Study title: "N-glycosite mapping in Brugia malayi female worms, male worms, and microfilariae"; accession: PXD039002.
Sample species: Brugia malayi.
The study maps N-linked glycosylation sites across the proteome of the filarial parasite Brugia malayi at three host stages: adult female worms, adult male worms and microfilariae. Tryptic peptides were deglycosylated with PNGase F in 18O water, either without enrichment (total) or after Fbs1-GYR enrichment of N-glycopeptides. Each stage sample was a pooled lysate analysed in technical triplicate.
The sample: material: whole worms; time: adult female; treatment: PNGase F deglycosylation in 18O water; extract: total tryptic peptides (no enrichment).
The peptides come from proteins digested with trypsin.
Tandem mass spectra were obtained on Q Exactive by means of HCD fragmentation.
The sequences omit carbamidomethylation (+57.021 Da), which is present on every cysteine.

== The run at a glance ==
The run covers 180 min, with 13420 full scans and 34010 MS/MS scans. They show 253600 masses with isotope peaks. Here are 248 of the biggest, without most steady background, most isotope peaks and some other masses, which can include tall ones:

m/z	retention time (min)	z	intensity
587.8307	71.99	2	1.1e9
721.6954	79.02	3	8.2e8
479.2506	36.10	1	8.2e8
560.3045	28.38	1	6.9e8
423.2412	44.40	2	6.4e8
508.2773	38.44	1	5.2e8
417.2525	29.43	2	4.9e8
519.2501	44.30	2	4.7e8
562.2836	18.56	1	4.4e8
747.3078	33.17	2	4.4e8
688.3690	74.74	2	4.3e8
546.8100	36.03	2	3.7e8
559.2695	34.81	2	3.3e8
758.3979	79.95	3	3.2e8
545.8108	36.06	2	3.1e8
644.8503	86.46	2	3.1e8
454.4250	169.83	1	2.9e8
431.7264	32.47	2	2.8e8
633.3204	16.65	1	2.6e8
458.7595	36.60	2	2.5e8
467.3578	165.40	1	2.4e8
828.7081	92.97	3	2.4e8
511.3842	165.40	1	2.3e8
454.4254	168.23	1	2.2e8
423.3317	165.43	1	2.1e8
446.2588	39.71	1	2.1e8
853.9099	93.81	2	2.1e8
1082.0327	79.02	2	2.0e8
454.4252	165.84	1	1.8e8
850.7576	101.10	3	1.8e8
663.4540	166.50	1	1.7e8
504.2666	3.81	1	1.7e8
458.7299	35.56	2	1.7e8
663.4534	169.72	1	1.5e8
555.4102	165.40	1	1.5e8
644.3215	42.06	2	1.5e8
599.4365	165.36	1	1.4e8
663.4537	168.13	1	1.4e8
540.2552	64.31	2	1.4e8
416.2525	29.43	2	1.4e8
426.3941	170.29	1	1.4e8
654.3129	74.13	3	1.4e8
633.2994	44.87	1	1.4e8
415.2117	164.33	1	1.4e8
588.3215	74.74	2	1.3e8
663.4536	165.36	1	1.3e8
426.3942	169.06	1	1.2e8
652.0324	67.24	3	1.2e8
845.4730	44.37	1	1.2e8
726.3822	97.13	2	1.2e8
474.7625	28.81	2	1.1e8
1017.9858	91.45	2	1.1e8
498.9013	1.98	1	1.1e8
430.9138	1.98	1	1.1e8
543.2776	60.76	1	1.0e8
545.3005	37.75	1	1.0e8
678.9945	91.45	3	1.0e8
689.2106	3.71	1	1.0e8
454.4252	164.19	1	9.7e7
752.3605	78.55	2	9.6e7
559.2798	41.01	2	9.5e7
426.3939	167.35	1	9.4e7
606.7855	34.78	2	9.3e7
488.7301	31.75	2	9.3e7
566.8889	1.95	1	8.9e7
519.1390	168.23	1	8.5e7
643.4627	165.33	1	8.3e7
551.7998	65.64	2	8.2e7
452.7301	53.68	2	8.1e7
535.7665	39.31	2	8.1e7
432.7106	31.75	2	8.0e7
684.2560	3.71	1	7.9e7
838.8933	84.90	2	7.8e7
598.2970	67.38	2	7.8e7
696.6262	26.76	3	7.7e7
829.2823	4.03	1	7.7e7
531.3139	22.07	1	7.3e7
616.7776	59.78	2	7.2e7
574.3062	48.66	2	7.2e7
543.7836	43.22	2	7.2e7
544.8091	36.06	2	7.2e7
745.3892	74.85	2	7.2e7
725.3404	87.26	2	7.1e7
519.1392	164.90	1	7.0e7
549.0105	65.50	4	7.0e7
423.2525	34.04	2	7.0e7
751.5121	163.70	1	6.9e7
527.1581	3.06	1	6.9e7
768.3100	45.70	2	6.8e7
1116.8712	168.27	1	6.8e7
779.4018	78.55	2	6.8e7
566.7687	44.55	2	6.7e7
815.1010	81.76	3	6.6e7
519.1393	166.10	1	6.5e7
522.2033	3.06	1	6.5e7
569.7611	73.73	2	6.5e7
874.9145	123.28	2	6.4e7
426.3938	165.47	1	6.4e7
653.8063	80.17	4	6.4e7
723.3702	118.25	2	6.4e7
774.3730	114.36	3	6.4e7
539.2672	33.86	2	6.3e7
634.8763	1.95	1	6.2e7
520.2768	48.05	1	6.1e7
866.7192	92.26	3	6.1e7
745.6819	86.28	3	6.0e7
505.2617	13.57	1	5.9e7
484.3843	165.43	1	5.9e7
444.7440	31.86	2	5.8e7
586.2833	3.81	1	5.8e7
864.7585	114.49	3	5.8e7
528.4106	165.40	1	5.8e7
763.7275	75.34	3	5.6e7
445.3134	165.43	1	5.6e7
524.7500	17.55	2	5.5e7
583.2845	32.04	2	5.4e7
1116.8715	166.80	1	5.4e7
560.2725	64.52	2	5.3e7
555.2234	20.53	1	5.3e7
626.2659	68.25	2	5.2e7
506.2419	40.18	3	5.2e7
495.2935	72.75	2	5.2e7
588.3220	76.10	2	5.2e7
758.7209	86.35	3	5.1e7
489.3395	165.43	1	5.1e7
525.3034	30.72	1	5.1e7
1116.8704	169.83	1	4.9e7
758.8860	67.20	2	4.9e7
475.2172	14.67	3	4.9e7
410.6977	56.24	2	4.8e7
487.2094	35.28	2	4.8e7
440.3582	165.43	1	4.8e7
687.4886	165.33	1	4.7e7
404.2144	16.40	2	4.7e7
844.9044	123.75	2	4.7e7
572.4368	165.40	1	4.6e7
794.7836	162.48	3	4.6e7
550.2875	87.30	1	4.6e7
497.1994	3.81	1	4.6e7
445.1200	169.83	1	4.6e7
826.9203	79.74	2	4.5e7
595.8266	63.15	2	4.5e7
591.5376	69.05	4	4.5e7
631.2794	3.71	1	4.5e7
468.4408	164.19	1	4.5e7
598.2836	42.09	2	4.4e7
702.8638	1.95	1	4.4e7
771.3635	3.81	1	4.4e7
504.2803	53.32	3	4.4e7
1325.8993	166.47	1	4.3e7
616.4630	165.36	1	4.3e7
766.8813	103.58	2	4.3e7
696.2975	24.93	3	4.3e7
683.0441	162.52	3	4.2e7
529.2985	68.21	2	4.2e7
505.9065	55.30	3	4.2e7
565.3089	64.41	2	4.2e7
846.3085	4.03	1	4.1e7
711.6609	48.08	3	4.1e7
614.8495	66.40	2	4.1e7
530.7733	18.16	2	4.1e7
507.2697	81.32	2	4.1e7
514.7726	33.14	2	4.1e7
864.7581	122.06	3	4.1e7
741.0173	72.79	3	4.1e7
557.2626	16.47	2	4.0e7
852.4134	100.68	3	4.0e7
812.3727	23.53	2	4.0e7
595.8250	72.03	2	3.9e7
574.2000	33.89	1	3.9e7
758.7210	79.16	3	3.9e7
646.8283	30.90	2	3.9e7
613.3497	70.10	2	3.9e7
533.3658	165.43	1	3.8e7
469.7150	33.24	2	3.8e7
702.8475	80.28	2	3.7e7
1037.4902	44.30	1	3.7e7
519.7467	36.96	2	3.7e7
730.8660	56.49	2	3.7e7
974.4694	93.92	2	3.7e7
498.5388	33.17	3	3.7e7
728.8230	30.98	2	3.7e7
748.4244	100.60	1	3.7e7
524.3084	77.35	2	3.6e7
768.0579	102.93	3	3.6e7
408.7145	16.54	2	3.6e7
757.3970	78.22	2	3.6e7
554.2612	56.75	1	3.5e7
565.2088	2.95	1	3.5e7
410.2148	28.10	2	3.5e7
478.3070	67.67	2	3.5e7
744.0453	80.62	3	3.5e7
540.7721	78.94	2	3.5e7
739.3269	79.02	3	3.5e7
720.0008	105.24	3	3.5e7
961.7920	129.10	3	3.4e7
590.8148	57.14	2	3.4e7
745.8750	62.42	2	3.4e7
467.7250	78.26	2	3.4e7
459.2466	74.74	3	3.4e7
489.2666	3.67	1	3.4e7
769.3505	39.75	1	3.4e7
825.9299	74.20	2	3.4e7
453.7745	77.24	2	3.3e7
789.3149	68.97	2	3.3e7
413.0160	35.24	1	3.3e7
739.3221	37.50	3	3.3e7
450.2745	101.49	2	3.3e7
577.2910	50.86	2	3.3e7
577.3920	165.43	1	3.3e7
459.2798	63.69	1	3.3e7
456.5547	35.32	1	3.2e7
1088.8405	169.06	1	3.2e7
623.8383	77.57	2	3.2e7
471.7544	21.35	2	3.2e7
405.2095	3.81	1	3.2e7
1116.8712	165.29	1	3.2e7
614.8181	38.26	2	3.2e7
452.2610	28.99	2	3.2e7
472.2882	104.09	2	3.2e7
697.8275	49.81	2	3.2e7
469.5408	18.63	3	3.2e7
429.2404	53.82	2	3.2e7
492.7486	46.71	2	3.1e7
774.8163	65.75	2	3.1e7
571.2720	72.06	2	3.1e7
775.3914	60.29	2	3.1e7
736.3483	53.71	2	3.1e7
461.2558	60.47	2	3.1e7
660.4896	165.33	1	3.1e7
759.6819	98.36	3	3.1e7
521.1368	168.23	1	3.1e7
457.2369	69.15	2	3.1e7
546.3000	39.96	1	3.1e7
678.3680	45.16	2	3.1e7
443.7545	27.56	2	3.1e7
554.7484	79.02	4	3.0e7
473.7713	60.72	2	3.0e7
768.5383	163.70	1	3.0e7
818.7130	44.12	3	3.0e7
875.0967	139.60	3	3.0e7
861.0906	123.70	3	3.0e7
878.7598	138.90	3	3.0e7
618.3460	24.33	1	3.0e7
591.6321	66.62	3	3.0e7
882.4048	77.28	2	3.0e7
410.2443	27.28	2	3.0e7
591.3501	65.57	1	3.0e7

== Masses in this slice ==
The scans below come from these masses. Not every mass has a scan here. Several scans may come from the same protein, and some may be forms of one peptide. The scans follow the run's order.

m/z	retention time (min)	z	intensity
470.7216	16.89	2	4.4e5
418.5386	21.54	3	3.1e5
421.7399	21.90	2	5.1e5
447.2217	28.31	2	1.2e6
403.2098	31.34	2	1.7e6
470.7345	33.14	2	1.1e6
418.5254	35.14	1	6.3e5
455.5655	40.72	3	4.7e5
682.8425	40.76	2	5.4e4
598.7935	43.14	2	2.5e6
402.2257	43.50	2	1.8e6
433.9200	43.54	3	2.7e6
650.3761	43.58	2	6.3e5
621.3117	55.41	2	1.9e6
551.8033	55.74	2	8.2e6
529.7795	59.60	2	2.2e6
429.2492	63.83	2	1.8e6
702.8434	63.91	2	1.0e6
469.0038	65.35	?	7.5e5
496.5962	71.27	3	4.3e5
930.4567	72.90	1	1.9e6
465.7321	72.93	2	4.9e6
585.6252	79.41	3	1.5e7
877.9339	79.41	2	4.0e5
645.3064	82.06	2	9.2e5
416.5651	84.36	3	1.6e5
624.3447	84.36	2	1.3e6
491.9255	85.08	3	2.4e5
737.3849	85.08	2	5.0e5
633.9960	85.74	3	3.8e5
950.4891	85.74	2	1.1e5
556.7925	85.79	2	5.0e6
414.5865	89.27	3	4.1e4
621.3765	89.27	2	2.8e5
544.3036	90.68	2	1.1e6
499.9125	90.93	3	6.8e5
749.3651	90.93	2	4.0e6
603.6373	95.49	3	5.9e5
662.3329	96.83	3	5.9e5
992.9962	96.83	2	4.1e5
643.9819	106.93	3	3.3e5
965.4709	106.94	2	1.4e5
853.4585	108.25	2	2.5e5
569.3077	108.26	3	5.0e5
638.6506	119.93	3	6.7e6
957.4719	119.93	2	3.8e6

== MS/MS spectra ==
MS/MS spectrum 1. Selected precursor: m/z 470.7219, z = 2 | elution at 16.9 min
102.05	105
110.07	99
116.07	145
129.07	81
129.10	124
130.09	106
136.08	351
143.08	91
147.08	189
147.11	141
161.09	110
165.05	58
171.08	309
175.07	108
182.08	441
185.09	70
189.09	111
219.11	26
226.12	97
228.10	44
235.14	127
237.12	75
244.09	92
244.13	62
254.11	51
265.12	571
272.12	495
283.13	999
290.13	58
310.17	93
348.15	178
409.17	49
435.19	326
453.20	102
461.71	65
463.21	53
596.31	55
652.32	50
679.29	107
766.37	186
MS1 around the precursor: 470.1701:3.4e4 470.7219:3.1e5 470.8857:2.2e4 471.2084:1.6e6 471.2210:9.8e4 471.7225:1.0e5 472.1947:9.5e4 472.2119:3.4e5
Sequence: SSNENVYK
Estimated probability: 80%
Assignments:
102.05  imm E
129.10  y1-H2O
130.09  y1-NH3
136.08  imm Y
147.08  a2
147.11  y1
175.07  b2
310.17  y2
461.71  parent-H2O 2+
652.32  y5
766.37  y6

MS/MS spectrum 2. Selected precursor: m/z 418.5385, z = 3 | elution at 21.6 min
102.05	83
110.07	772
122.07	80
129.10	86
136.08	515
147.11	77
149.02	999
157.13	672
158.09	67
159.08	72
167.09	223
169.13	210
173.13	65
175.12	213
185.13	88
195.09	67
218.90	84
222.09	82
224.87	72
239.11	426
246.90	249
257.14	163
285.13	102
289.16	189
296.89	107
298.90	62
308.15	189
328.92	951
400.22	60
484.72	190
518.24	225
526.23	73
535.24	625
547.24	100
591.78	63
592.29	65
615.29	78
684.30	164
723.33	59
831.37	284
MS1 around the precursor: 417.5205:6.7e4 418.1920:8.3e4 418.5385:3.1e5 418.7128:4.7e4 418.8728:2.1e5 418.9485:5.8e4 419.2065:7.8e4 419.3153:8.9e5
Sequence: AITHFHEENR
Estimated probability: 99%
Assignments:
102.05  imm E
110.07  imm H
157.13  a2
158.09  y1-NH3
175.12  y1
185.13  b2
289.16  y2
484.72  y7 2+
526.23  y8-H2O 2+
535.24  y8 2+
547.24  y4
591.78  y9 2+
592.29  y9 2+ M+1
684.30  y5
831.37  y6

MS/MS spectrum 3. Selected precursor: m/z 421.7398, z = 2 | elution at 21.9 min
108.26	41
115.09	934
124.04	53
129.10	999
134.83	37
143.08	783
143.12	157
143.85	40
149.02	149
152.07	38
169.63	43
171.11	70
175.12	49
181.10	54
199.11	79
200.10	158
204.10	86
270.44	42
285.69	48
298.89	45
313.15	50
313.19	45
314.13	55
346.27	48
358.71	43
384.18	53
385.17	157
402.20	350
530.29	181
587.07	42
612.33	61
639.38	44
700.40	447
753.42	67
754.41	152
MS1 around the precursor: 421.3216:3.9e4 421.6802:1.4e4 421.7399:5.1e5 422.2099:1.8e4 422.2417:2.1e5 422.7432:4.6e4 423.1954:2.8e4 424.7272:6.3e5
Sequence: AAGLKPTNA
Estimated probability: 99%
Assignments:
115.09  a2
143.08  b2
143.12  int. GL-CO
171.11  int. GL
181.10  int. PT-H2O
199.11  int. PT
200.10  b3
204.10  y2
313.15  int. PTN
313.19  b4
384.18  y4-H2O
385.17  y4-NH3
402.20  y4
530.29  y5
639.38  b7
700.40  y7
753.42  b8
754.41  y8-NH3

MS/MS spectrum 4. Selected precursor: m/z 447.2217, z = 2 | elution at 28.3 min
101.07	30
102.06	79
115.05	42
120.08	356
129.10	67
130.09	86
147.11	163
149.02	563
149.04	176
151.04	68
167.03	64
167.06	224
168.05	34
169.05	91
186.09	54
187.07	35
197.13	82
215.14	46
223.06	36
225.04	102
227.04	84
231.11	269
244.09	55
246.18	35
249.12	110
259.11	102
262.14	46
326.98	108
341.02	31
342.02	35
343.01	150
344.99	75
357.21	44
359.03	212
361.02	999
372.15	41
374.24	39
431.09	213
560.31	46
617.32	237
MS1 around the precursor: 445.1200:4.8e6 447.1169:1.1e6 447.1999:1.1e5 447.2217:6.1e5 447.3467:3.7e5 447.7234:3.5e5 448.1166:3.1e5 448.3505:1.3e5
Sequence: EFGGEQVK
Estimated probability: 99%
Assignments:
101.07  imm Q
102.06  a1
120.08  imm F
129.10  y1-H2O
130.09  y1-NH3
147.11  y1
244.09  int. GGE
246.18  y2
249.12  a2
259.11  b2-H2O
357.21  y3-NH3
372.15  int. GGEQ
374.24  y3
560.31  y5
617.32  y6

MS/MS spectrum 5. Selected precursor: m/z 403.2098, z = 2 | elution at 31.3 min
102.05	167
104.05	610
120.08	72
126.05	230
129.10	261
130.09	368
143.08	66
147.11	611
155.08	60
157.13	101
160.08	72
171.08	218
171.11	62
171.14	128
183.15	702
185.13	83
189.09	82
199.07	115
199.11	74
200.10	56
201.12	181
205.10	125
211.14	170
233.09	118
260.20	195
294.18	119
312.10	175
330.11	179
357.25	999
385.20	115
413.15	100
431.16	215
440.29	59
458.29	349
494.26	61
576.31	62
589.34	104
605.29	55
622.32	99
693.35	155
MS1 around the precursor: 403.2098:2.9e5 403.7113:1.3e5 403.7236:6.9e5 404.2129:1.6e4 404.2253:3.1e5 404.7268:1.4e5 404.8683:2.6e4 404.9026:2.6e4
Sequence: ESMTPIK
Estimated probability: 99%
Assignments:
102.05  a1
104.05  imm M
129.10  y1-H2O
130.09  y1-NH3
147.11  y1
171.11  int. TP-CO
183.15  int. PI-CO
189.09  a2
199.07  b2-H2O
199.11  int. TP
205.10  int. MT-CO
211.14  int. PI
233.09  int. MT
260.20  y2
330.11  b3-H2O
357.25  y3
431.16  b4-H2O
440.29  y4-H2O
458.29  y4
589.34  y5

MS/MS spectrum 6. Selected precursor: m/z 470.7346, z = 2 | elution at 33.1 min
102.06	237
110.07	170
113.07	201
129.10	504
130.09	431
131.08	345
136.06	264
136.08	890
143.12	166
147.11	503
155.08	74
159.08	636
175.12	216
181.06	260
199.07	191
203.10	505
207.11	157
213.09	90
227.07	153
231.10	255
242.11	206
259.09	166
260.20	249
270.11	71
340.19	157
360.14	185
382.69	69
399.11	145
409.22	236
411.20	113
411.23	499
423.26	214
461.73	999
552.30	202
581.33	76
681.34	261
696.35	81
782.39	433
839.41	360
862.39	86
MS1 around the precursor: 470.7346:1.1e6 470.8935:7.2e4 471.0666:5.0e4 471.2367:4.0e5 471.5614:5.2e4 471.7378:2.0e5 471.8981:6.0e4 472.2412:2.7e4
Sequence: TGTEEYLK
Estimated probability: 99%
Assignments:
102.06  imm E
129.10  y1-H2O
130.09  y1-NH3
131.08  a2
136.08  imm Y
147.11  y1
159.08  b2
203.10  int. TE-CO
213.09  int. TE-H2O
231.10  int. TE
242.11  b3-H2O
259.09  int. EE
260.20  y2
360.14  int. TEE
382.69  y6-H2O 2+
411.20  y7-H2O 2+
423.26  y3
461.73  parent-H2O 2+
552.30  y4
681.34  y5
782.39  y6
839.41  y7

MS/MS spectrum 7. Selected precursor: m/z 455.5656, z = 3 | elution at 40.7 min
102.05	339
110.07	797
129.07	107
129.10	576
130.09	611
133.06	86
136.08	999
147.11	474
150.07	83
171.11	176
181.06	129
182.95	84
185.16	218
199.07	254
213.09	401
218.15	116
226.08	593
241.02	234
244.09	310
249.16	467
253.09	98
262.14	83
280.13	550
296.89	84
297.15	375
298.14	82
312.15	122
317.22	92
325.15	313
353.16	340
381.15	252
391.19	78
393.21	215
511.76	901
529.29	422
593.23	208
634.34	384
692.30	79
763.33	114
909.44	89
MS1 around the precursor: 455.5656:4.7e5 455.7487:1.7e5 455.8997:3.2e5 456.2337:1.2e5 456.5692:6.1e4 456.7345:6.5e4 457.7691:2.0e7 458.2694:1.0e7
Sequence: ENVLGADHPDVAK
Estimated probability: 99%
Assignments:
102.05  a1
110.07  imm H
129.07  int. GA
129.10  y1-H2O
130.09  y1-NH3
147.11  y1
171.11  int. LG
213.09  int. PD
218.15  y2
226.08  b2-H2O
244.09  b2
253.09  int. DH
312.15  int. PDV
317.22  y3
325.15  b3-H2O
381.15  int. GADH
391.19  y7 2+
511.76  y10 2+
529.29  y5
909.44  y9

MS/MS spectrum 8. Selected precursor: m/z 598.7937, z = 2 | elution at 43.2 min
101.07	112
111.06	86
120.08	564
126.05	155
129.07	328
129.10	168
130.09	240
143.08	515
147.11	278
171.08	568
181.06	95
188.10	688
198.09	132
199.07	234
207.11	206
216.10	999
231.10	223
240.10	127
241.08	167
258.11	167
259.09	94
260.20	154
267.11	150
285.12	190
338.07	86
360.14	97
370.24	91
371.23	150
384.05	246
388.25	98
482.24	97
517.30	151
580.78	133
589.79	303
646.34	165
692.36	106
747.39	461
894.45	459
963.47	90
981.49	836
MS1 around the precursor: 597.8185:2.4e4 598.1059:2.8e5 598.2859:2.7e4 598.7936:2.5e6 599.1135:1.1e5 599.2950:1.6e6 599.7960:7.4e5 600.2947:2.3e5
Sequence: NTSFTEEQIK
Estimated probability: 99%
Assignments:
101.07  imm Q
120.08  imm F
129.10  y1-H2O
130.09  y1-NH3
147.11  y1
188.10  a2
198.09  b2-H2O
199.07  b2-NH3
216.10  b2
231.10  int. TE
240.10  int. EQ-H2O
241.08  int. EE-H2O
258.11  int. EQ
259.09  int. EE
260.20  y2
285.12  b3-H2O
360.14  int. TEE
370.24  y3-H2O
371.23  y3-NH3
388.25  y3
482.24  y8-H2O 2+
517.30  y4
589.79  parent-H2O 2+
646.34  y5
747.39  y6
894.45  y7
963.47  y8-H2O
981.49  y8

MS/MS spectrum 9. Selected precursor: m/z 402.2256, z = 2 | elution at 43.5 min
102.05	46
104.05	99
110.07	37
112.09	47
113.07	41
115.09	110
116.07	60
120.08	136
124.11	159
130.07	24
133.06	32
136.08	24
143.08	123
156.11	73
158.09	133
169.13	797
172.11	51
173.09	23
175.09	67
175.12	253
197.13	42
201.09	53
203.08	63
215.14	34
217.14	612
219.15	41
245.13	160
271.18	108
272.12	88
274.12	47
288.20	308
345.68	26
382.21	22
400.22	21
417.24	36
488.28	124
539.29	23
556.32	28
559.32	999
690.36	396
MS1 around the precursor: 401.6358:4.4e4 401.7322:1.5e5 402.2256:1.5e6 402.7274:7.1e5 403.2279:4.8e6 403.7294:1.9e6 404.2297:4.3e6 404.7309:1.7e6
Sequence: IMAAELR
Estimated probability: 99%
Assignments:
102.05  imm E
104.05  imm M
112.09  imm R-NH3
115.09  int. AA-CO
143.08  int. AA
158.09  y1-NH3
173.09  int. AE-CO
175.09  int. MA-CO
175.12  y1
201.09  int. AE
203.08  int. MA
217.14  a2
245.13  b2
271.18  y2-NH3
272.12  int. AAE
274.12  int. MAA
288.20  y2
345.68  y6 2+
400.22  y3-NH3
417.24  y3
488.28  y4
559.32  y5
690.36  y6

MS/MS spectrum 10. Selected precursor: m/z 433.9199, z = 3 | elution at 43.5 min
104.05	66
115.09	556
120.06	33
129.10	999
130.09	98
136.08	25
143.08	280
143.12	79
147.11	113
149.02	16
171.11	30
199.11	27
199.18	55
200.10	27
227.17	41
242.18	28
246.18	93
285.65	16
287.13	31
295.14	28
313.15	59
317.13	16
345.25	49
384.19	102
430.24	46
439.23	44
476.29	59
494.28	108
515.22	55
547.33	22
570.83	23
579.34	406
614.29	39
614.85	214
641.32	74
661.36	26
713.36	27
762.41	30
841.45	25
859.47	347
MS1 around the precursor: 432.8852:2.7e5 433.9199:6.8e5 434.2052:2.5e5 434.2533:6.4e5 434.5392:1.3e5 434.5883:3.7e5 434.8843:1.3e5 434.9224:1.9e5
Compared with scan 3, the neutral mass is about 457.27 Da heavier. Shared peaks include scan 3's b2 and b3. Shifted by that mass: scan 3's y2 to 661.36 (y6 here), y4 to 859.47 (y8 here).
Sequence: AAGLKPTNAMVVK
Estimated probability: 99%
Assignments:
104.05  imm M
115.09  a2
129.10  y1-H2O
130.09  y1-NH3
143.08  b2
143.12  int. GL-CO
147.11  y1
171.11  int. GL
199.11  int. PT
200.10  b3
242.18  int. LK
246.18  y2
287.13  int. TNA
295.14  int. PTN-H2O
313.15  int. PTN
317.13  int. NAM
345.25  y3
384.19  int. PTNA
430.24  y8 2+
476.29  y4
494.28  y9 2+
515.22  int. PTNAM
547.33  y5
579.34  y11 2+
614.29  int. PTNAMV
614.85  y12 2+
661.36  y6
762.41  y7
841.45  y8-H2O
859.47  y8

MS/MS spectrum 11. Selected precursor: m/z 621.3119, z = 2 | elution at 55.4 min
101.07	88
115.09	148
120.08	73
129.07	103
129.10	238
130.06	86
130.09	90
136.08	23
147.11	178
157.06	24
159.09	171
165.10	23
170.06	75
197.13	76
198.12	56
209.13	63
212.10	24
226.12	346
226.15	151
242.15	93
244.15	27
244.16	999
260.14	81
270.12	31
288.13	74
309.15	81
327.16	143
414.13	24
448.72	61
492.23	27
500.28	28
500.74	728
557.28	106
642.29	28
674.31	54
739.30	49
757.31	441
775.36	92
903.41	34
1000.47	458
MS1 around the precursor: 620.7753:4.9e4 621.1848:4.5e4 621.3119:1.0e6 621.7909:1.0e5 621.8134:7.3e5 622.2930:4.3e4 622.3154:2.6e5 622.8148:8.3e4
Sequence: GALPQTWEDPK
Estimated probability: 99%
Assignments:
101.07  a2
129.07  b2
129.10  y1-H2O
130.09  y1-NH3
147.11  y1
159.09  imm W
198.12  int. PQ-CO
226.12  int. PQ
226.15  y2-H2O
242.15  b3
244.16  y2
260.14  int. TW-CO
270.12  int. TW-H2O
288.13  int. TW
309.15  int. PQT-H2O
327.16  int. PQT
492.23  y8-NH3 2+
500.74  y8 2+
557.28  y9 2+
642.29  int. PQTWE
674.31  y5
757.31  int. PQTWED
775.36  y6
903.41  y7
1000.47  y8

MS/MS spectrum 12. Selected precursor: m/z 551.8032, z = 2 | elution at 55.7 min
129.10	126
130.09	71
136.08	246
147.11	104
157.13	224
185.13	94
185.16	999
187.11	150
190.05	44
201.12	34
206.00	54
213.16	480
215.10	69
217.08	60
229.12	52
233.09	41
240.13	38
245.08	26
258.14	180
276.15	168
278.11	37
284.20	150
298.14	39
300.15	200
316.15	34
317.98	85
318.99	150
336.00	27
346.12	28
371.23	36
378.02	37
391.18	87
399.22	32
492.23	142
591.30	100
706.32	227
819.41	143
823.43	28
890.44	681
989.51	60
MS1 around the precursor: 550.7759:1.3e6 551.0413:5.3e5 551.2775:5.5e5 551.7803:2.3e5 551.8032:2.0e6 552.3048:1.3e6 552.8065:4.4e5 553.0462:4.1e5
Sequence: LVAIDVTDEK
Estimated probability: 99%
Assignments:
129.10  y1-H2O
130.09  y1-NH3
147.11  y1
157.13  int. AI-CO
185.13  int. AI
185.16  a2
187.11  int. DV-CO
201.12  int. VT
213.16  b2
215.10  int. DV
217.08  int. TD
229.12  int. ID
245.08  int. DE
258.14  y2-H2O
276.15  y2
284.20  b3
298.14  int. DVT-H2O
300.15  int. AID
316.15  int. DVT
346.12  int. TDE
391.18  y3
399.22  int. VAID
492.23  y4
591.30  y5
706.32  y6
819.41  y7
890.44  y8
989.51  y9

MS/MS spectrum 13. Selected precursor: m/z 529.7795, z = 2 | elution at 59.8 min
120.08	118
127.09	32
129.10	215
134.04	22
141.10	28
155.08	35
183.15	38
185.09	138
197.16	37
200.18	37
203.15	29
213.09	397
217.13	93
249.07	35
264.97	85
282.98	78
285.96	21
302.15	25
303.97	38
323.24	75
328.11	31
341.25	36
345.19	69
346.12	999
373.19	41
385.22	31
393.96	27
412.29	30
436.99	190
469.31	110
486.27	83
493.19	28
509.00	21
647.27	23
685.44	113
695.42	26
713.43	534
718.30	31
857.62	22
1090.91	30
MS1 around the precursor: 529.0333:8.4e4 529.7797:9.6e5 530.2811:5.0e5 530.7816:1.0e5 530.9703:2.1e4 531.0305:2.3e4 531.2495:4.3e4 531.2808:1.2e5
Sequence: KVLAGPFPDD
Estimated probability: 99%
Assignments:
120.08  imm F
127.09  int. GP-CO
134.04  y1
155.08  int. GP
185.09  int. PD-CO
200.18  a2
213.09  int. PD
249.07  y2
302.15  int. GPF
323.24  b3-H2O
328.11  y3-H2O
341.25  b3
346.12  y3
373.19  int. AGPF
412.29  b4
469.31  b5
493.19  y4
647.27  y6
685.44  a7
695.42  b7-H2O
713.43  b7
718.30  y7

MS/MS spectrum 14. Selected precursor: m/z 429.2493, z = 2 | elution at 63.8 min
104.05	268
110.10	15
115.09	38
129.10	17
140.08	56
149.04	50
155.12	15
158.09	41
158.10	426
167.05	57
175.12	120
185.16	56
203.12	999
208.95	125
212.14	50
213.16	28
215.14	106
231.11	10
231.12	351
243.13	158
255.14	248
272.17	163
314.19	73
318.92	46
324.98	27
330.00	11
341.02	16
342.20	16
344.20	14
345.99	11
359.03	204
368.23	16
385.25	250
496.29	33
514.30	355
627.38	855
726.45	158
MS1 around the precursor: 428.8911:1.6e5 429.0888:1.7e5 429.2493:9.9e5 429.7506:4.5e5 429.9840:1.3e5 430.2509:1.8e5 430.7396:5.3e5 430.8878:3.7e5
Sequence: MVIEIPR
Estimated probability: 99%
Assignments:
104.05  imm M
158.09  y1-NH3
175.12  y1
185.16  int. VI-CO
203.12  a2
213.16  int. VI
215.14  int. IE-CO
231.12  b2
243.13  int. IE
255.14  y2-NH3
272.17  y2
314.19  y5 2+
342.20  int. VIE
344.20  b3
368.23  y3-NH3
385.25  y3
496.29  y4-H2O
514.30  y4
627.38  y5
726.45  y6

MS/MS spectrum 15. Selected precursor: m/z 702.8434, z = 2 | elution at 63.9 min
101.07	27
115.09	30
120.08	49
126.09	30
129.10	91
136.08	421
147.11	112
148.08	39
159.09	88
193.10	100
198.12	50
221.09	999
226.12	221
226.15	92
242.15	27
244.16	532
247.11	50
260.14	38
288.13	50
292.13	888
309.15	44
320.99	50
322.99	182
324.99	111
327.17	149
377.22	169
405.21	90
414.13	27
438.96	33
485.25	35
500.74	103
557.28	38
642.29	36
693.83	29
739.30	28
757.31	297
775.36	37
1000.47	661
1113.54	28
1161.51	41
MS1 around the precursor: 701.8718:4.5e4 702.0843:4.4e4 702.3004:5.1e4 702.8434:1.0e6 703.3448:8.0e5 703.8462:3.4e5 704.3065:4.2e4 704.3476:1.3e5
Against scan 11, this peptide measures about 163.06 Da heavier. Shared peaks include scan 11's y1, y2, y6, y8, y8 2+ and y9 2+. Shifted by that mass: scan 11's b2 to 292.13 (b3 here), b3 to 405.21 (b4 here).
Sequence: YGALPQTWEDPK
Estimated probability: 99%
Assignments:
101.07  imm Q
129.10  y1-H2O
136.08  imm Y
147.11  y1
159.09  imm W
193.10  a2
198.12  int. PQ-CO
221.09  b2
226.12  int. PQ
226.15  y2-H2O
242.15  int. GAL
244.16  y2
260.14  int. TW-CO
288.13  int. TW
292.13  b3
309.15  int. PQT-H2O
327.17  int. PQT
377.22  a4
405.21  b4
500.74  y8 2+
557.28  y9 2+
642.29  int. PQTWE
693.83  parent-H2O 2+
757.31  int. PQTWED
775.36  y6
1000.47  y8
1113.54  y9
1161.51  b10

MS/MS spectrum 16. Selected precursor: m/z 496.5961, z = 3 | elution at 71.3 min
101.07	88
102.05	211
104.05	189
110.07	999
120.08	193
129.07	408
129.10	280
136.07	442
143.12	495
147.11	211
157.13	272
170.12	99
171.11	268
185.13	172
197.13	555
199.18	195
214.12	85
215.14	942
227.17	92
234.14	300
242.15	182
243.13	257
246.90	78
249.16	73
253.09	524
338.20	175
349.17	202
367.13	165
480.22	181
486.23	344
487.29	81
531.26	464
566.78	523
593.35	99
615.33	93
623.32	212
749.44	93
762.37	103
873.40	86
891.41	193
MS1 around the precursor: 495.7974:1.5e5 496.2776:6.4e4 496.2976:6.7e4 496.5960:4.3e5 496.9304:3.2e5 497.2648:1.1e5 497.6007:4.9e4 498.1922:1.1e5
Sequence: EILAGLEYIHDSK
Estimated probability: 99%
Assignments:
101.07  int. AG-CO
102.05  a1
110.07  imm H
129.07  int. AG
129.10  y1-H2O
136.07  imm Y
143.12  int. GL-CO
147.11  y1
157.13  int. LA-CO
171.11  int. GL
185.13  int. LA
199.18  int. IL-CO
215.14  a2
227.17  int. IL
234.14  y2
242.15  int. LAG
243.13  b2
253.09  int. HD
338.20  b3-H2O
349.17  y3
486.23  y4
531.26  y9 2+
566.78  y10 2+
623.32  y11 2+
762.37  y6
873.40  y7-H2O
891.41  y7

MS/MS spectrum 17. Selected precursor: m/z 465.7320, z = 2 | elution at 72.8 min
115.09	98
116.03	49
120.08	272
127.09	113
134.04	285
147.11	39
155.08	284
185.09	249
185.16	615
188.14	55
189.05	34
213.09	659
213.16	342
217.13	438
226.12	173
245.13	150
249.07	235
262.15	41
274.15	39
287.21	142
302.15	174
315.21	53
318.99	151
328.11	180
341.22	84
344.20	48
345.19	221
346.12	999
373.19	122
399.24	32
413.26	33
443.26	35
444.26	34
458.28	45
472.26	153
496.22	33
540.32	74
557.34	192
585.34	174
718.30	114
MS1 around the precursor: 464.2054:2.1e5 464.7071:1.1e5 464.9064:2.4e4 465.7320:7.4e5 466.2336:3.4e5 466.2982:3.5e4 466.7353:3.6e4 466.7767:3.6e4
Relative to scan 13, this peptide measures about 128.09 Da lighter. Recurring here: scan 13's y1, y2, y3 and y7. Moved by the same mass: scan 13's b3 to 213.16 (b2 here), b5 to 341.22 (b4 here), b7 to 585.34 (b6 here).
Sequence: VLAGPFPDD
Estimated probability: 99%
Assignments:
116.03  y1-H2O
120.08  imm F
127.09  int. GP-CO
134.04  y1
155.08  int. GP
185.09  int. PD-CO
185.16  a2
213.09  int. PD
213.16  b2
217.13  int. PF-CO
226.12  int. AGP
245.13  int. PF
249.07  y2
302.15  int. GPF
328.11  y3-H2O
341.22  b4
346.12  y3
373.19  int. AGPF
557.34  a6
585.34  b6
718.30  y7

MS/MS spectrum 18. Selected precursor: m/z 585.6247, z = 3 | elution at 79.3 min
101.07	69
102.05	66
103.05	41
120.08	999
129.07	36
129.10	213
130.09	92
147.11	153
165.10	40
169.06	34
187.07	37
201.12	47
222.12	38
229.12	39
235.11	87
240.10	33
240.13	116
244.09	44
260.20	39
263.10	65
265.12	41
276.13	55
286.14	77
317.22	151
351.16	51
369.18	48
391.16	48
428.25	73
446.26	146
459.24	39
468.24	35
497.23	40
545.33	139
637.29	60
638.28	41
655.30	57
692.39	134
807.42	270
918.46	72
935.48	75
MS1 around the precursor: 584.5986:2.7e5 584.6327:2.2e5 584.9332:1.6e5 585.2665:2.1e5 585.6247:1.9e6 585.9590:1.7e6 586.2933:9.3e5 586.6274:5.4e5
Sequence: EKEQGTFQDFVEGLK
Estimated probability: 99%
Assignments:
101.07  imm Q
102.05  a1
120.08  imm F
129.10  y1-H2O
130.09  y1-NH3
147.11  y1
169.06  int. EG-H2O
187.07  int. EG
201.12  int. VE-CO
229.12  int. VE
235.11  int. DF-CO
240.13  b2-H2O
244.09  int. QD
260.20  y2
263.10  int. DF
276.13  int. FQ
286.14  int. VEG
317.22  y3
369.18  b3-H2O
391.16  int. FQD
428.25  y4-H2O
446.26  y4
459.24  y8-H2O 2+
468.24  y8 2+
497.23  b4-H2O
545.33  y5
655.30  b11 2+
692.39  y6
807.42  y7
918.46  y8-NH3
935.48  y8

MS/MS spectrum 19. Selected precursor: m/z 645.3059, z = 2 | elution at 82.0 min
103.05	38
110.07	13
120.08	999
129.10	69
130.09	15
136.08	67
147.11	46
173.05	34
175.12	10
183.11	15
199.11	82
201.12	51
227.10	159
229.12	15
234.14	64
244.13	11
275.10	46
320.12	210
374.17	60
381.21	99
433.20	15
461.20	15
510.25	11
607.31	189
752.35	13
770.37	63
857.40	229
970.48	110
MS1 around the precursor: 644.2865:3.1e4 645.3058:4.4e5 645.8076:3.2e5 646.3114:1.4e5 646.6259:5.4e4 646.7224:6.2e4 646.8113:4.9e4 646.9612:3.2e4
Sequence: DGFISYPEFSK
Estimated probability: 99%
Assignments:
120.08  imm F
129.10  y1-H2O
130.09  y1-NH3
136.08  imm Y
147.11  y1
173.05  b2
183.11  int. IS-H2O
199.11  int. PE-CO
201.12  int. IS
227.10  int. PE
234.14  y2
320.12  b3
374.17  int. PEF
381.21  y3
433.20  b4
461.20  int. PEFS
510.25  y4
607.31  y5
752.35  y6-H2O
770.37  y6
857.40  y7
970.48  y8

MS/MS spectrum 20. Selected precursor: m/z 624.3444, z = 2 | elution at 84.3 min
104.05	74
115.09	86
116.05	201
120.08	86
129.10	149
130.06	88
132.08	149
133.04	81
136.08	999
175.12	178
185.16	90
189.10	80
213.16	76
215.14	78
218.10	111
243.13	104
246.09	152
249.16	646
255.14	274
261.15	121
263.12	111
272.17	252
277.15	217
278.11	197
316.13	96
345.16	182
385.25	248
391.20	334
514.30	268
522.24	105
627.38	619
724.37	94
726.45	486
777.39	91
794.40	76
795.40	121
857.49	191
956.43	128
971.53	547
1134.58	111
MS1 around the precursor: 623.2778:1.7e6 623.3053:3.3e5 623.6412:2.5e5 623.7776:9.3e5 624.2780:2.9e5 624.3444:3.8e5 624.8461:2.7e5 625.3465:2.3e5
Against scan 14, the neutral mass is about 390.19 Da heavier. Recurring here: that scan's y1, y2, y3, y4, y5 and y6.
Sequence: IYNMVIEIPR
Estimated probability: 99%
Assignments:
104.05  imm M
136.08  imm Y
175.12  y1
185.16  int. VI-CO
213.16  int. VI
215.14  int. IE-CO
218.10  int. NM-CO
243.13  int. IE
246.09  int. NM
249.16  a2
255.14  y2-NH3
272.17  y2
277.15  b2
278.11  int. YN
345.16  int. NMV
385.25  y3
391.20  b3
514.30  y4
522.24  b4
627.38  y5
726.45  y6
857.49  y7
971.53  y8
1134.58  y9

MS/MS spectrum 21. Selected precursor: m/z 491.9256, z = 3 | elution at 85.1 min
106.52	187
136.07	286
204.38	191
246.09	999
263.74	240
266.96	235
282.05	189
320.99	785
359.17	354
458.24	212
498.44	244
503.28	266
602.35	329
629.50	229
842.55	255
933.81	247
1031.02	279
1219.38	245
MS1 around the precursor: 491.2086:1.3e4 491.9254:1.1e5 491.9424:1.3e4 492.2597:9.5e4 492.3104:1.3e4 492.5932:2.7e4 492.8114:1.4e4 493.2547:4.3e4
Sequence: MNIVVEDAVENLK
Estimated probability: 90%
Assignments:
246.09  b2
359.17  b3
458.24  b4
503.28  y4
602.35  y5

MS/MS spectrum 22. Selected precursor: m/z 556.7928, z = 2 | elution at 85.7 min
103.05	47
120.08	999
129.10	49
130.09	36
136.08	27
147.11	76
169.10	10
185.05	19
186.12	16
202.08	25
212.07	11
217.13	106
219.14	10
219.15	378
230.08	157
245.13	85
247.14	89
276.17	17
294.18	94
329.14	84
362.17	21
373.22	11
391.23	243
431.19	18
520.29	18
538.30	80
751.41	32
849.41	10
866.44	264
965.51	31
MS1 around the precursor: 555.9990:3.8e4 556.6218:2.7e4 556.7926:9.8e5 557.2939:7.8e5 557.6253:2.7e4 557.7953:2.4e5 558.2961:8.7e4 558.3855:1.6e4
Sequence: FVDNVFPFK
Estimated probability: 99%
Assignments:
120.08  imm F
129.10  y1-H2O
130.09  y1-NH3
147.11  y1
202.08  int. DN-CO
217.13  int. FP-CO
219.15  a2
230.08  int. DN
245.13  int. FP
247.14  b2
276.17  y2-H2O
294.18  y2
329.14  int. VDN
362.17  b3
373.22  y3-H2O
391.23  y3
520.29  y4-H2O
538.30  y4
751.41  y6
849.41  y7-NH3
866.44  y7
965.51  y8

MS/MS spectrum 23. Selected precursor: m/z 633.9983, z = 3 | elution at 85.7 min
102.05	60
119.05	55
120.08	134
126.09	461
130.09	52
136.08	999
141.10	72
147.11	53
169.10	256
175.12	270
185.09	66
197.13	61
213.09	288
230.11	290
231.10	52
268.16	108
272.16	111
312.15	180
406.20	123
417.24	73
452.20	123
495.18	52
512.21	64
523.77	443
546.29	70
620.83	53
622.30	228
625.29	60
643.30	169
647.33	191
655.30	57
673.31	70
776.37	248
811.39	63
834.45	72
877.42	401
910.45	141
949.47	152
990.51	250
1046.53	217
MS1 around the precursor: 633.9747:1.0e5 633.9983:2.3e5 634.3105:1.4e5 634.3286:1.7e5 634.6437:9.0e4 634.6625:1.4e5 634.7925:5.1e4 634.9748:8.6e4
Sequence: QDASQLPAVLTETEIER
Estimated probability: 90%
Assignments:
102.05  imm E
175.12  y1
268.16  int. PAV
417.24  y3
512.21  b5-H2O
546.29  y4
625.29  b6-H2O
643.30  b6
647.33  y5
776.37  y6
811.39  b8
877.42  y7
910.45  b9
990.51  y8

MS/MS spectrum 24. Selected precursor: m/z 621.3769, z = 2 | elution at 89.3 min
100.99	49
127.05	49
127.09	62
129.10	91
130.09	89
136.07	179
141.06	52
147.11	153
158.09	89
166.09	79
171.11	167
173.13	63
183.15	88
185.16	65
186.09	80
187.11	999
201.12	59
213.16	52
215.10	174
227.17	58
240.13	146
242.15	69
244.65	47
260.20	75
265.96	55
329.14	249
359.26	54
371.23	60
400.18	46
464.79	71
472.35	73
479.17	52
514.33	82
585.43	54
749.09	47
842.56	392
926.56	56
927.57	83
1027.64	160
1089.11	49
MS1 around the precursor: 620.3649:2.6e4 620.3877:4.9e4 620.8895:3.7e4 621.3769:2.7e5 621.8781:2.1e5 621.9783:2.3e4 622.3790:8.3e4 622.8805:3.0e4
Sequence: DVNAGSIIIVIK
Estimated probability: 99%
Assignments:
129.10  y1-H2O
130.09  y1-NH3
147.11  y1
158.09  int. NA-CO
173.13  int. SI-CO
185.16  int. IV-CO
186.09  int. NA
187.11  a2
201.12  int. SI
213.16  int. IV
215.10  b2
227.17  int. II
260.20  y2
329.14  b3
359.26  y3
371.23  int. GSII
400.18  b4
472.35  y4
514.33  y10 2+
585.43  y5
842.56  y8
1027.64  y10

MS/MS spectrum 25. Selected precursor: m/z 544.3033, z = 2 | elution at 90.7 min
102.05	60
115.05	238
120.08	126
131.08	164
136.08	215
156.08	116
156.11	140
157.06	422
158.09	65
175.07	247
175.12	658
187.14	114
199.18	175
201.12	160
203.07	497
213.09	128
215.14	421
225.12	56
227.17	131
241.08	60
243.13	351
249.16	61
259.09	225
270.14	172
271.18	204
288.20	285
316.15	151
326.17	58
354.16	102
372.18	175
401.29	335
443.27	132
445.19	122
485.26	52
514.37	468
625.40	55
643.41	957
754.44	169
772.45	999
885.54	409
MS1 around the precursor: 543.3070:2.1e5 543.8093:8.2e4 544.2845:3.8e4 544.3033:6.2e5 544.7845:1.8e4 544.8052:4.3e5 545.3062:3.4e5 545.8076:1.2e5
Sequence: SDLEELLLR
Estimated probability: 99%
Assignments:
102.05  imm E
158.09  y1-NH3
175.07  a2
175.12  y1
199.18  int. LL-CO
203.07  b2
215.14  int. LE-CO
225.12  int. LE-H2O
227.17  int. LL
241.08  int. EE-H2O
243.13  int. LE
259.09  int. EE
271.18  y2-NH3
288.20  y2
316.15  b3
354.16  int. LEE-H2O
372.18  int. LEE
401.29  y3
443.27  y7 2+
445.19  b4
485.26  int. LEEL
514.37  y4
625.40  y5-H2O
643.41  y5
754.44  y6-H2O
772.45  y6
885.54  y7

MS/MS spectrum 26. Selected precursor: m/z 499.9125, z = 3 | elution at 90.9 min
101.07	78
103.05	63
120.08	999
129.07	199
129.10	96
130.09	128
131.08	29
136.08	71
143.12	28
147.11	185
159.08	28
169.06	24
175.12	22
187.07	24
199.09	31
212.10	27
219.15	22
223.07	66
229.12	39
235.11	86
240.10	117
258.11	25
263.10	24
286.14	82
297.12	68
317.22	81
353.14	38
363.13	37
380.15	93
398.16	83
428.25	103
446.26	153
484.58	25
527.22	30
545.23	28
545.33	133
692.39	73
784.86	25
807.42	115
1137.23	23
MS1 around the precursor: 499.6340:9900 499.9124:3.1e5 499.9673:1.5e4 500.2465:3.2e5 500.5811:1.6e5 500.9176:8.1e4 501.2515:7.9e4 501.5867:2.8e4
Against scan 18, this peptide measures about 257.14 Da lighter. The peaks in common include scan 18's y1, y3, y4, y5, y6 and y7.
Sequence: EQGTFQDFVEGLK
Estimated probability: 99%
Assignments:
101.07  imm Q
120.08  imm F
129.10  y1-H2O
130.09  y1-NH3
131.08  int. GT-CO
147.11  y1
159.08  int. GT
169.06  int. EG-H2O
187.07  int. EG
229.12  int. VE
235.11  int. DF-CO
240.10  b2-H2O
258.11  b2
263.10  int. DF
286.14  int. VEG
297.12  b3-H2O
317.22  y3
398.16  b4-H2O
428.25  y4-H2O
446.26  y4
545.23  b5-H2O
545.33  y5
692.39  y6
807.42  y7

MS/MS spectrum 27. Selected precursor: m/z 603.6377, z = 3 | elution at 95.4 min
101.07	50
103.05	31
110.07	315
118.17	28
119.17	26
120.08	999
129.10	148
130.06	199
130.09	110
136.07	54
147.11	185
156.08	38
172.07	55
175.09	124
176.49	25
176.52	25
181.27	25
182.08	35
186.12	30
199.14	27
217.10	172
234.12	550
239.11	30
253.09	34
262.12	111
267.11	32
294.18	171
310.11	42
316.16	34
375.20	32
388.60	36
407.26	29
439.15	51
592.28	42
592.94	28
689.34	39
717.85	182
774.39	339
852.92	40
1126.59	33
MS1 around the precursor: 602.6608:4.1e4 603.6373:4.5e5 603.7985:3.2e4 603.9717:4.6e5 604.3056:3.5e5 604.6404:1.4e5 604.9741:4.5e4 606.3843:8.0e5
Sequence: NFLGDHEGGSLQFLFK
Estimated probability: 90%
Assignments:
101.07  imm Q
110.07  imm H
120.08  imm F
129.10  y1-H2O
130.09  y1-NH3
147.11  y1
234.12  a2
239.11  int. HE-CO
253.09  int. DH
262.12  b2
267.11  int. HE
294.18  y2
310.11  int. GDH
375.20  b3
407.26  y3
439.15  int. GDHE
689.34  y12 2+
717.85  y13 2+
774.39  y14 2+

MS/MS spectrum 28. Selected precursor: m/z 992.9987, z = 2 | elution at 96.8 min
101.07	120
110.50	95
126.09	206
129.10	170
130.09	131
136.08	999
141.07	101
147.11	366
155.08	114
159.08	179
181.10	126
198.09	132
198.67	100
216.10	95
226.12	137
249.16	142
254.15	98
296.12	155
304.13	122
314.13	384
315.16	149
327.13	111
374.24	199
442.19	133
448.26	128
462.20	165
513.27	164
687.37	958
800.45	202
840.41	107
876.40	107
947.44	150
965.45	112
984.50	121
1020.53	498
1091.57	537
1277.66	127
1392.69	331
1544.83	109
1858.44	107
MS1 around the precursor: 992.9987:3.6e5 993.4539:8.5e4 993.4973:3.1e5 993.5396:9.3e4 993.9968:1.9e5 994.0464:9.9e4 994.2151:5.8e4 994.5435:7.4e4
Sequence: GTGTYLN(deam)SVAGYLPTDAGVK
Estimated probability: 90%
Assignments:
129.10  y1-H2O
130.09  y1-NH3
136.08  imm Y
141.07  b2-H2O
147.11  y1
159.08  b2
198.09  b3-H2O
216.10  b3
296.12  int. PTD-H2O
314.13  int. PTD
315.16  int. SVAG
374.24  y4
442.19  int. PTDAG
462.20  b5-H2O
687.37  y7
800.45  y8
876.40  b9-H2O
947.44  b10-H2O
965.45  b10
1020.53  y10
1091.57  y11
1277.66  y13
1392.69  y14

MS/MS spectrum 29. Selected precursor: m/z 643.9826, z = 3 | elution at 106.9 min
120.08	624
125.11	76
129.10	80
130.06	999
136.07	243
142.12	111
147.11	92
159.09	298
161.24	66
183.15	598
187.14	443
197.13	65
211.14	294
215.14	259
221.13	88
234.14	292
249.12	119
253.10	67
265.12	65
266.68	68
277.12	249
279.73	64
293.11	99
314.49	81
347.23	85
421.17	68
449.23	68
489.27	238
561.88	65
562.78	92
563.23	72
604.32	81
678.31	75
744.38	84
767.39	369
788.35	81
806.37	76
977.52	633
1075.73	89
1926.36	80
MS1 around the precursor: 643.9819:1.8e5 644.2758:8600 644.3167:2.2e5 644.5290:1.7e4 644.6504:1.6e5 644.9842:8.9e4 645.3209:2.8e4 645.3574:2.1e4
Sequence: LTFEEWM(ox)PIYEQLSK
Estimated probability: 99%
Assignments:
120.08  imm F
129.10  y1-H2O
136.07  imm Y
147.11  y1
159.09  imm W
183.15  int. PI-CO
187.14  a2
197.13  b2-H2O
211.14  int. PI
215.14  b2
221.13  int. TF-CO
234.14  y2
249.12  int. TF
265.12  int. YE-CO
277.12  int. FE
293.11  int. YE
347.23  y3
421.17  int. YEQ
489.27  y8 2+
562.78  y9 2+
604.32  y5
767.39  y6
788.35  b6-H2O
806.37  b6
977.52  y8

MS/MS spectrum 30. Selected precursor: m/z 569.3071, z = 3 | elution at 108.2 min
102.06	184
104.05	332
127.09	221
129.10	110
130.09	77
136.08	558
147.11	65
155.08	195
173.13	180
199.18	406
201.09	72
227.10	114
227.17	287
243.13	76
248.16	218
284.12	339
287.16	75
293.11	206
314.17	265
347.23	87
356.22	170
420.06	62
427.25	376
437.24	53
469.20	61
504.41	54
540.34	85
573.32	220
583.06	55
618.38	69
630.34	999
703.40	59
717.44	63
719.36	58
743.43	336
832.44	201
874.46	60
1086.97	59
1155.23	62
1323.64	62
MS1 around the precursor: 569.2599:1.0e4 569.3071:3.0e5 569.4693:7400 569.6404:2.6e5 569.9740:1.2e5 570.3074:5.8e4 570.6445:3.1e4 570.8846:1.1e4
Sequence: IIEAIYEMLGPEVTK
Estimated probability: 99%
Assignments:
102.06  imm E
104.05  imm M
127.09  int. GP-CO
129.10  y1-H2O
130.09  y1-NH3
136.08  imm Y
147.11  y1
155.08  int. GP
199.18  a2
201.09  int. EA
227.10  int. PE
227.17  b2
243.13  int. IE
248.16  y2
284.12  int. GPE
287.16  y5 2+
293.11  int. YE
314.17  int. IEA
347.23  y3
356.22  b3
427.25  b4
540.34  b5
573.32  y5
630.34  y6
703.40  b6
743.43  y7
832.44  b7
874.46  y8

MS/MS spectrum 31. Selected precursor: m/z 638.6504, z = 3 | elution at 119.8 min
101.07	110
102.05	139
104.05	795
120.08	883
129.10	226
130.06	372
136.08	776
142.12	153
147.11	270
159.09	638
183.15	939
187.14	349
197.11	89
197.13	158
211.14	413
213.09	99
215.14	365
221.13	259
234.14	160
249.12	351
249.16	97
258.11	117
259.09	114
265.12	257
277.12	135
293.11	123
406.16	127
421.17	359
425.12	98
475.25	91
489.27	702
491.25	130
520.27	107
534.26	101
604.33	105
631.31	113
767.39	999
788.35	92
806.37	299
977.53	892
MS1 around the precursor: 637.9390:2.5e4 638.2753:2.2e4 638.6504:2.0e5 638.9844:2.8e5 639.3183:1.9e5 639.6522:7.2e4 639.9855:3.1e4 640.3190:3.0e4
Against scan 29, this peptide measures about 16.00 Da lighter. The peaks in common include that scan's b2, b6, y1, y2, y5, y6, y8 and y8 2+.
Sequence: LTFEEWMPIYEQLSK
Estimated probability: 99%
Assignments:
101.07  imm Q
102.05  imm E
104.05  imm M
120.08  imm F
129.10  y1-H2O
136.08  imm Y
147.11  y1
159.09  imm W
183.15  int. PI-CO
187.14  a2
197.13  b2-H2O
211.14  int. PI
215.14  b2
221.13  int. TF-CO
234.14  y2
249.12  int. TF
258.11  int. EQ
259.09  int. EE
265.12  int. YE-CO
277.12  int. FE
293.11  int. YE
406.16  int. FEE
421.17  int. YEQ
489.27  y8 2+
491.25  b4
534.26  int. IYEQ
604.33  y5
631.31  int. PIYEQ
767.39  y6
788.35  b6-H2O
806.37  b6
977.53  y8

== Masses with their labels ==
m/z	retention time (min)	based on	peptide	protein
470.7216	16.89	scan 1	SSNENVYK (uncertain)	mannose-6-phosphate isomerase (A0A4E9EY54), if the peptide is right
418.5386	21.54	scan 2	AITHFHEENR	Bm4397 (A0A0H5S520)
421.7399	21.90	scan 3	AAGLKPTNA	Bma-mlc-3
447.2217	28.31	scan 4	EFGGEQVK	Bm4397 (A0A0H5S520)
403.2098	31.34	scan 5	ESMTPIK	bma-pyp-1
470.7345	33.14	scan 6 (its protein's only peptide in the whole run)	TGTEEYLK	bma-tbca-1 (rests on one peptide)
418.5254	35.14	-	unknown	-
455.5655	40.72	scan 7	ENVLGADHPDVAK	Kinesin light chain (A0A1P6BTS5)
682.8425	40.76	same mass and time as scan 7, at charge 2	ENVLGADHPDVAK	Kinesin light chain (A0A1P6BTS5)
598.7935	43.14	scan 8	NTSFTEEQIK	bma-ncs-2
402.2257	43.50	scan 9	IMAAELR	Bma-mlc-3
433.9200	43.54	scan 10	AAGLKPTNAMVVK	Bma-mlc-3
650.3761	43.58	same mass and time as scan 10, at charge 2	AAGLKPTNAMVVK	Bma-mlc-3
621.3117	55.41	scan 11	GALPQTWEDPK	bma-pyp-1
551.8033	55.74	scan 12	LVAIDVTDEK	bma-pyp-1
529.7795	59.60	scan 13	KVLAGPFPDD	Bma-mlc-3
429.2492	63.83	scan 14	MVIEIPR	bma-pyp-1
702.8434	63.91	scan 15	YGALPQTWEDPK	bma-pyp-1
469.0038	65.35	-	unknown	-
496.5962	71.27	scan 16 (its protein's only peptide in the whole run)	EILAGLEYIHDSK	non-specific serine/threonine protein kinase (A0A4E9FLK8) (rests on one peptide)
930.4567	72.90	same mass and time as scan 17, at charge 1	VLAGPFPDD	Bma-mlc-3
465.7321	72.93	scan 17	VLAGPFPDD	Bma-mlc-3
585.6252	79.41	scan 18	EKEQGTFQDFVEGLK	Bma-mlc-3
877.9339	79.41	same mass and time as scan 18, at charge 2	EKEQGTFQDFVEGLK	Bma-mlc-3
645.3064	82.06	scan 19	DGFISYPEFSK	Bm4397 (A0A0H5S520)
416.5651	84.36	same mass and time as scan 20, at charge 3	IYNMVIEIPR	bma-pyp-1
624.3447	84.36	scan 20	IYNMVIEIPR	bma-pyp-1
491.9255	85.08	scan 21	MNIVVEDAVENLK	bma-snr-7
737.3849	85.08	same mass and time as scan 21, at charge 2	MNIVVEDAVENLK	bma-snr-7
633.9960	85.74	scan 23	QDASQLPAVLTETEIER	Bm4397 (A0A0H5S520)
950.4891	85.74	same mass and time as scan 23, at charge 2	QDASQLPAVLTETEIER	Bm4397 (A0A0H5S520)
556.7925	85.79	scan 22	FVDNVFPFK	bma-pyp-1
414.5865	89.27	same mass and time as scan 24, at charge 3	DVNAGSIIIVIK	mannose-6-phosphate isomerase (A0A4E9EY54)
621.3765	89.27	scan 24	DVNAGSIIIVIK	mannose-6-phosphate isomerase (A0A4E9EY54)
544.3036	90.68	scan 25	SDLEELLLR	mannose-6-phosphate isomerase (A0A4E9EY54)
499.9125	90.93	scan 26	EQGTFQDFVEGLK	Bma-mlc-3
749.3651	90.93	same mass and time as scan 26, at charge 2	EQGTFQDFVEGLK	Bma-mlc-3
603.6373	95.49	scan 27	NFLGDHEGGSLQFLFK	mannose-6-phosphate isomerase (A0A4E9EY54)
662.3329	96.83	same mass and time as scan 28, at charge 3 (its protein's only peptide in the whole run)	GTGTYLN(deam)SVAGYLPTDAGVK	Bm4507, isoform b (A0A0J9XPR8) (rests on one peptide)
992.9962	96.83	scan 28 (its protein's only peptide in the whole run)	GTGTYLN(deam)SVAGYLPTDAGVK	Bm4507, isoform b (A0A0J9XPR8) (rests on one peptide)
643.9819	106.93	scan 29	LTFEEWM(ox)PIYEQLSK	Bma-mlc-3
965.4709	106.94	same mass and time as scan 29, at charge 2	LTFEEWM(ox)PIYEQLSK	Bma-mlc-3
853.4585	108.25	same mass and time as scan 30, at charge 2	IIEAIYEMLGPEVTK	bma-ncs-2
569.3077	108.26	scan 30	IIEAIYEMLGPEVTK	bma-ncs-2
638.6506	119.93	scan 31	LTFEEWMPIYEQLSK	Bma-mlc-3
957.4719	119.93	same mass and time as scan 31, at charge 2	LTFEEWMPIYEQLSK	Bma-mlc-3

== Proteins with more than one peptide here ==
- Scans 2, 4, 19 and 23: 4 peptides of Bm4397 (Bm4397, A0A0H5S520). These scans cover residues 74-81, 129-138, 142-158 and 172-182 of its 207 residues.
- Scans 3, 9, 10, 13, 17, 18, 26, 29 and 31: 8 peptides of BMA-MLC-3 (Bma-mlc-3, A0A4E9F0X4). These scans cover residues 33-45, 59-88, 98-104 and 141-150 of its 150 residues.
- Scans 5, 11, 12, 14, 15, 20 and 22: 7 peptides of inorganic diphosphatase (bma-pyp-1, A0A0H5S079). These scans cover residues 100-109, 121-127, 137-145, 151-162 and 213-222 of its 343 residues.
- Scans 8 and 30: 2 peptides of BMA-NCS-2, isoform a (bma-ncs-2, A0A0K0J9L6). These scans cover residues 21-30 and 126-140 of its 190 residues.
- Scans 24, 25 and 27: 3 peptides of mannose-6-phosphate isomerase (Bm13978, A0A4E9EY54). These scans cover residues 72-87, 220-228 and 343-354 of its 401 residues. Scan 1 may belong here too.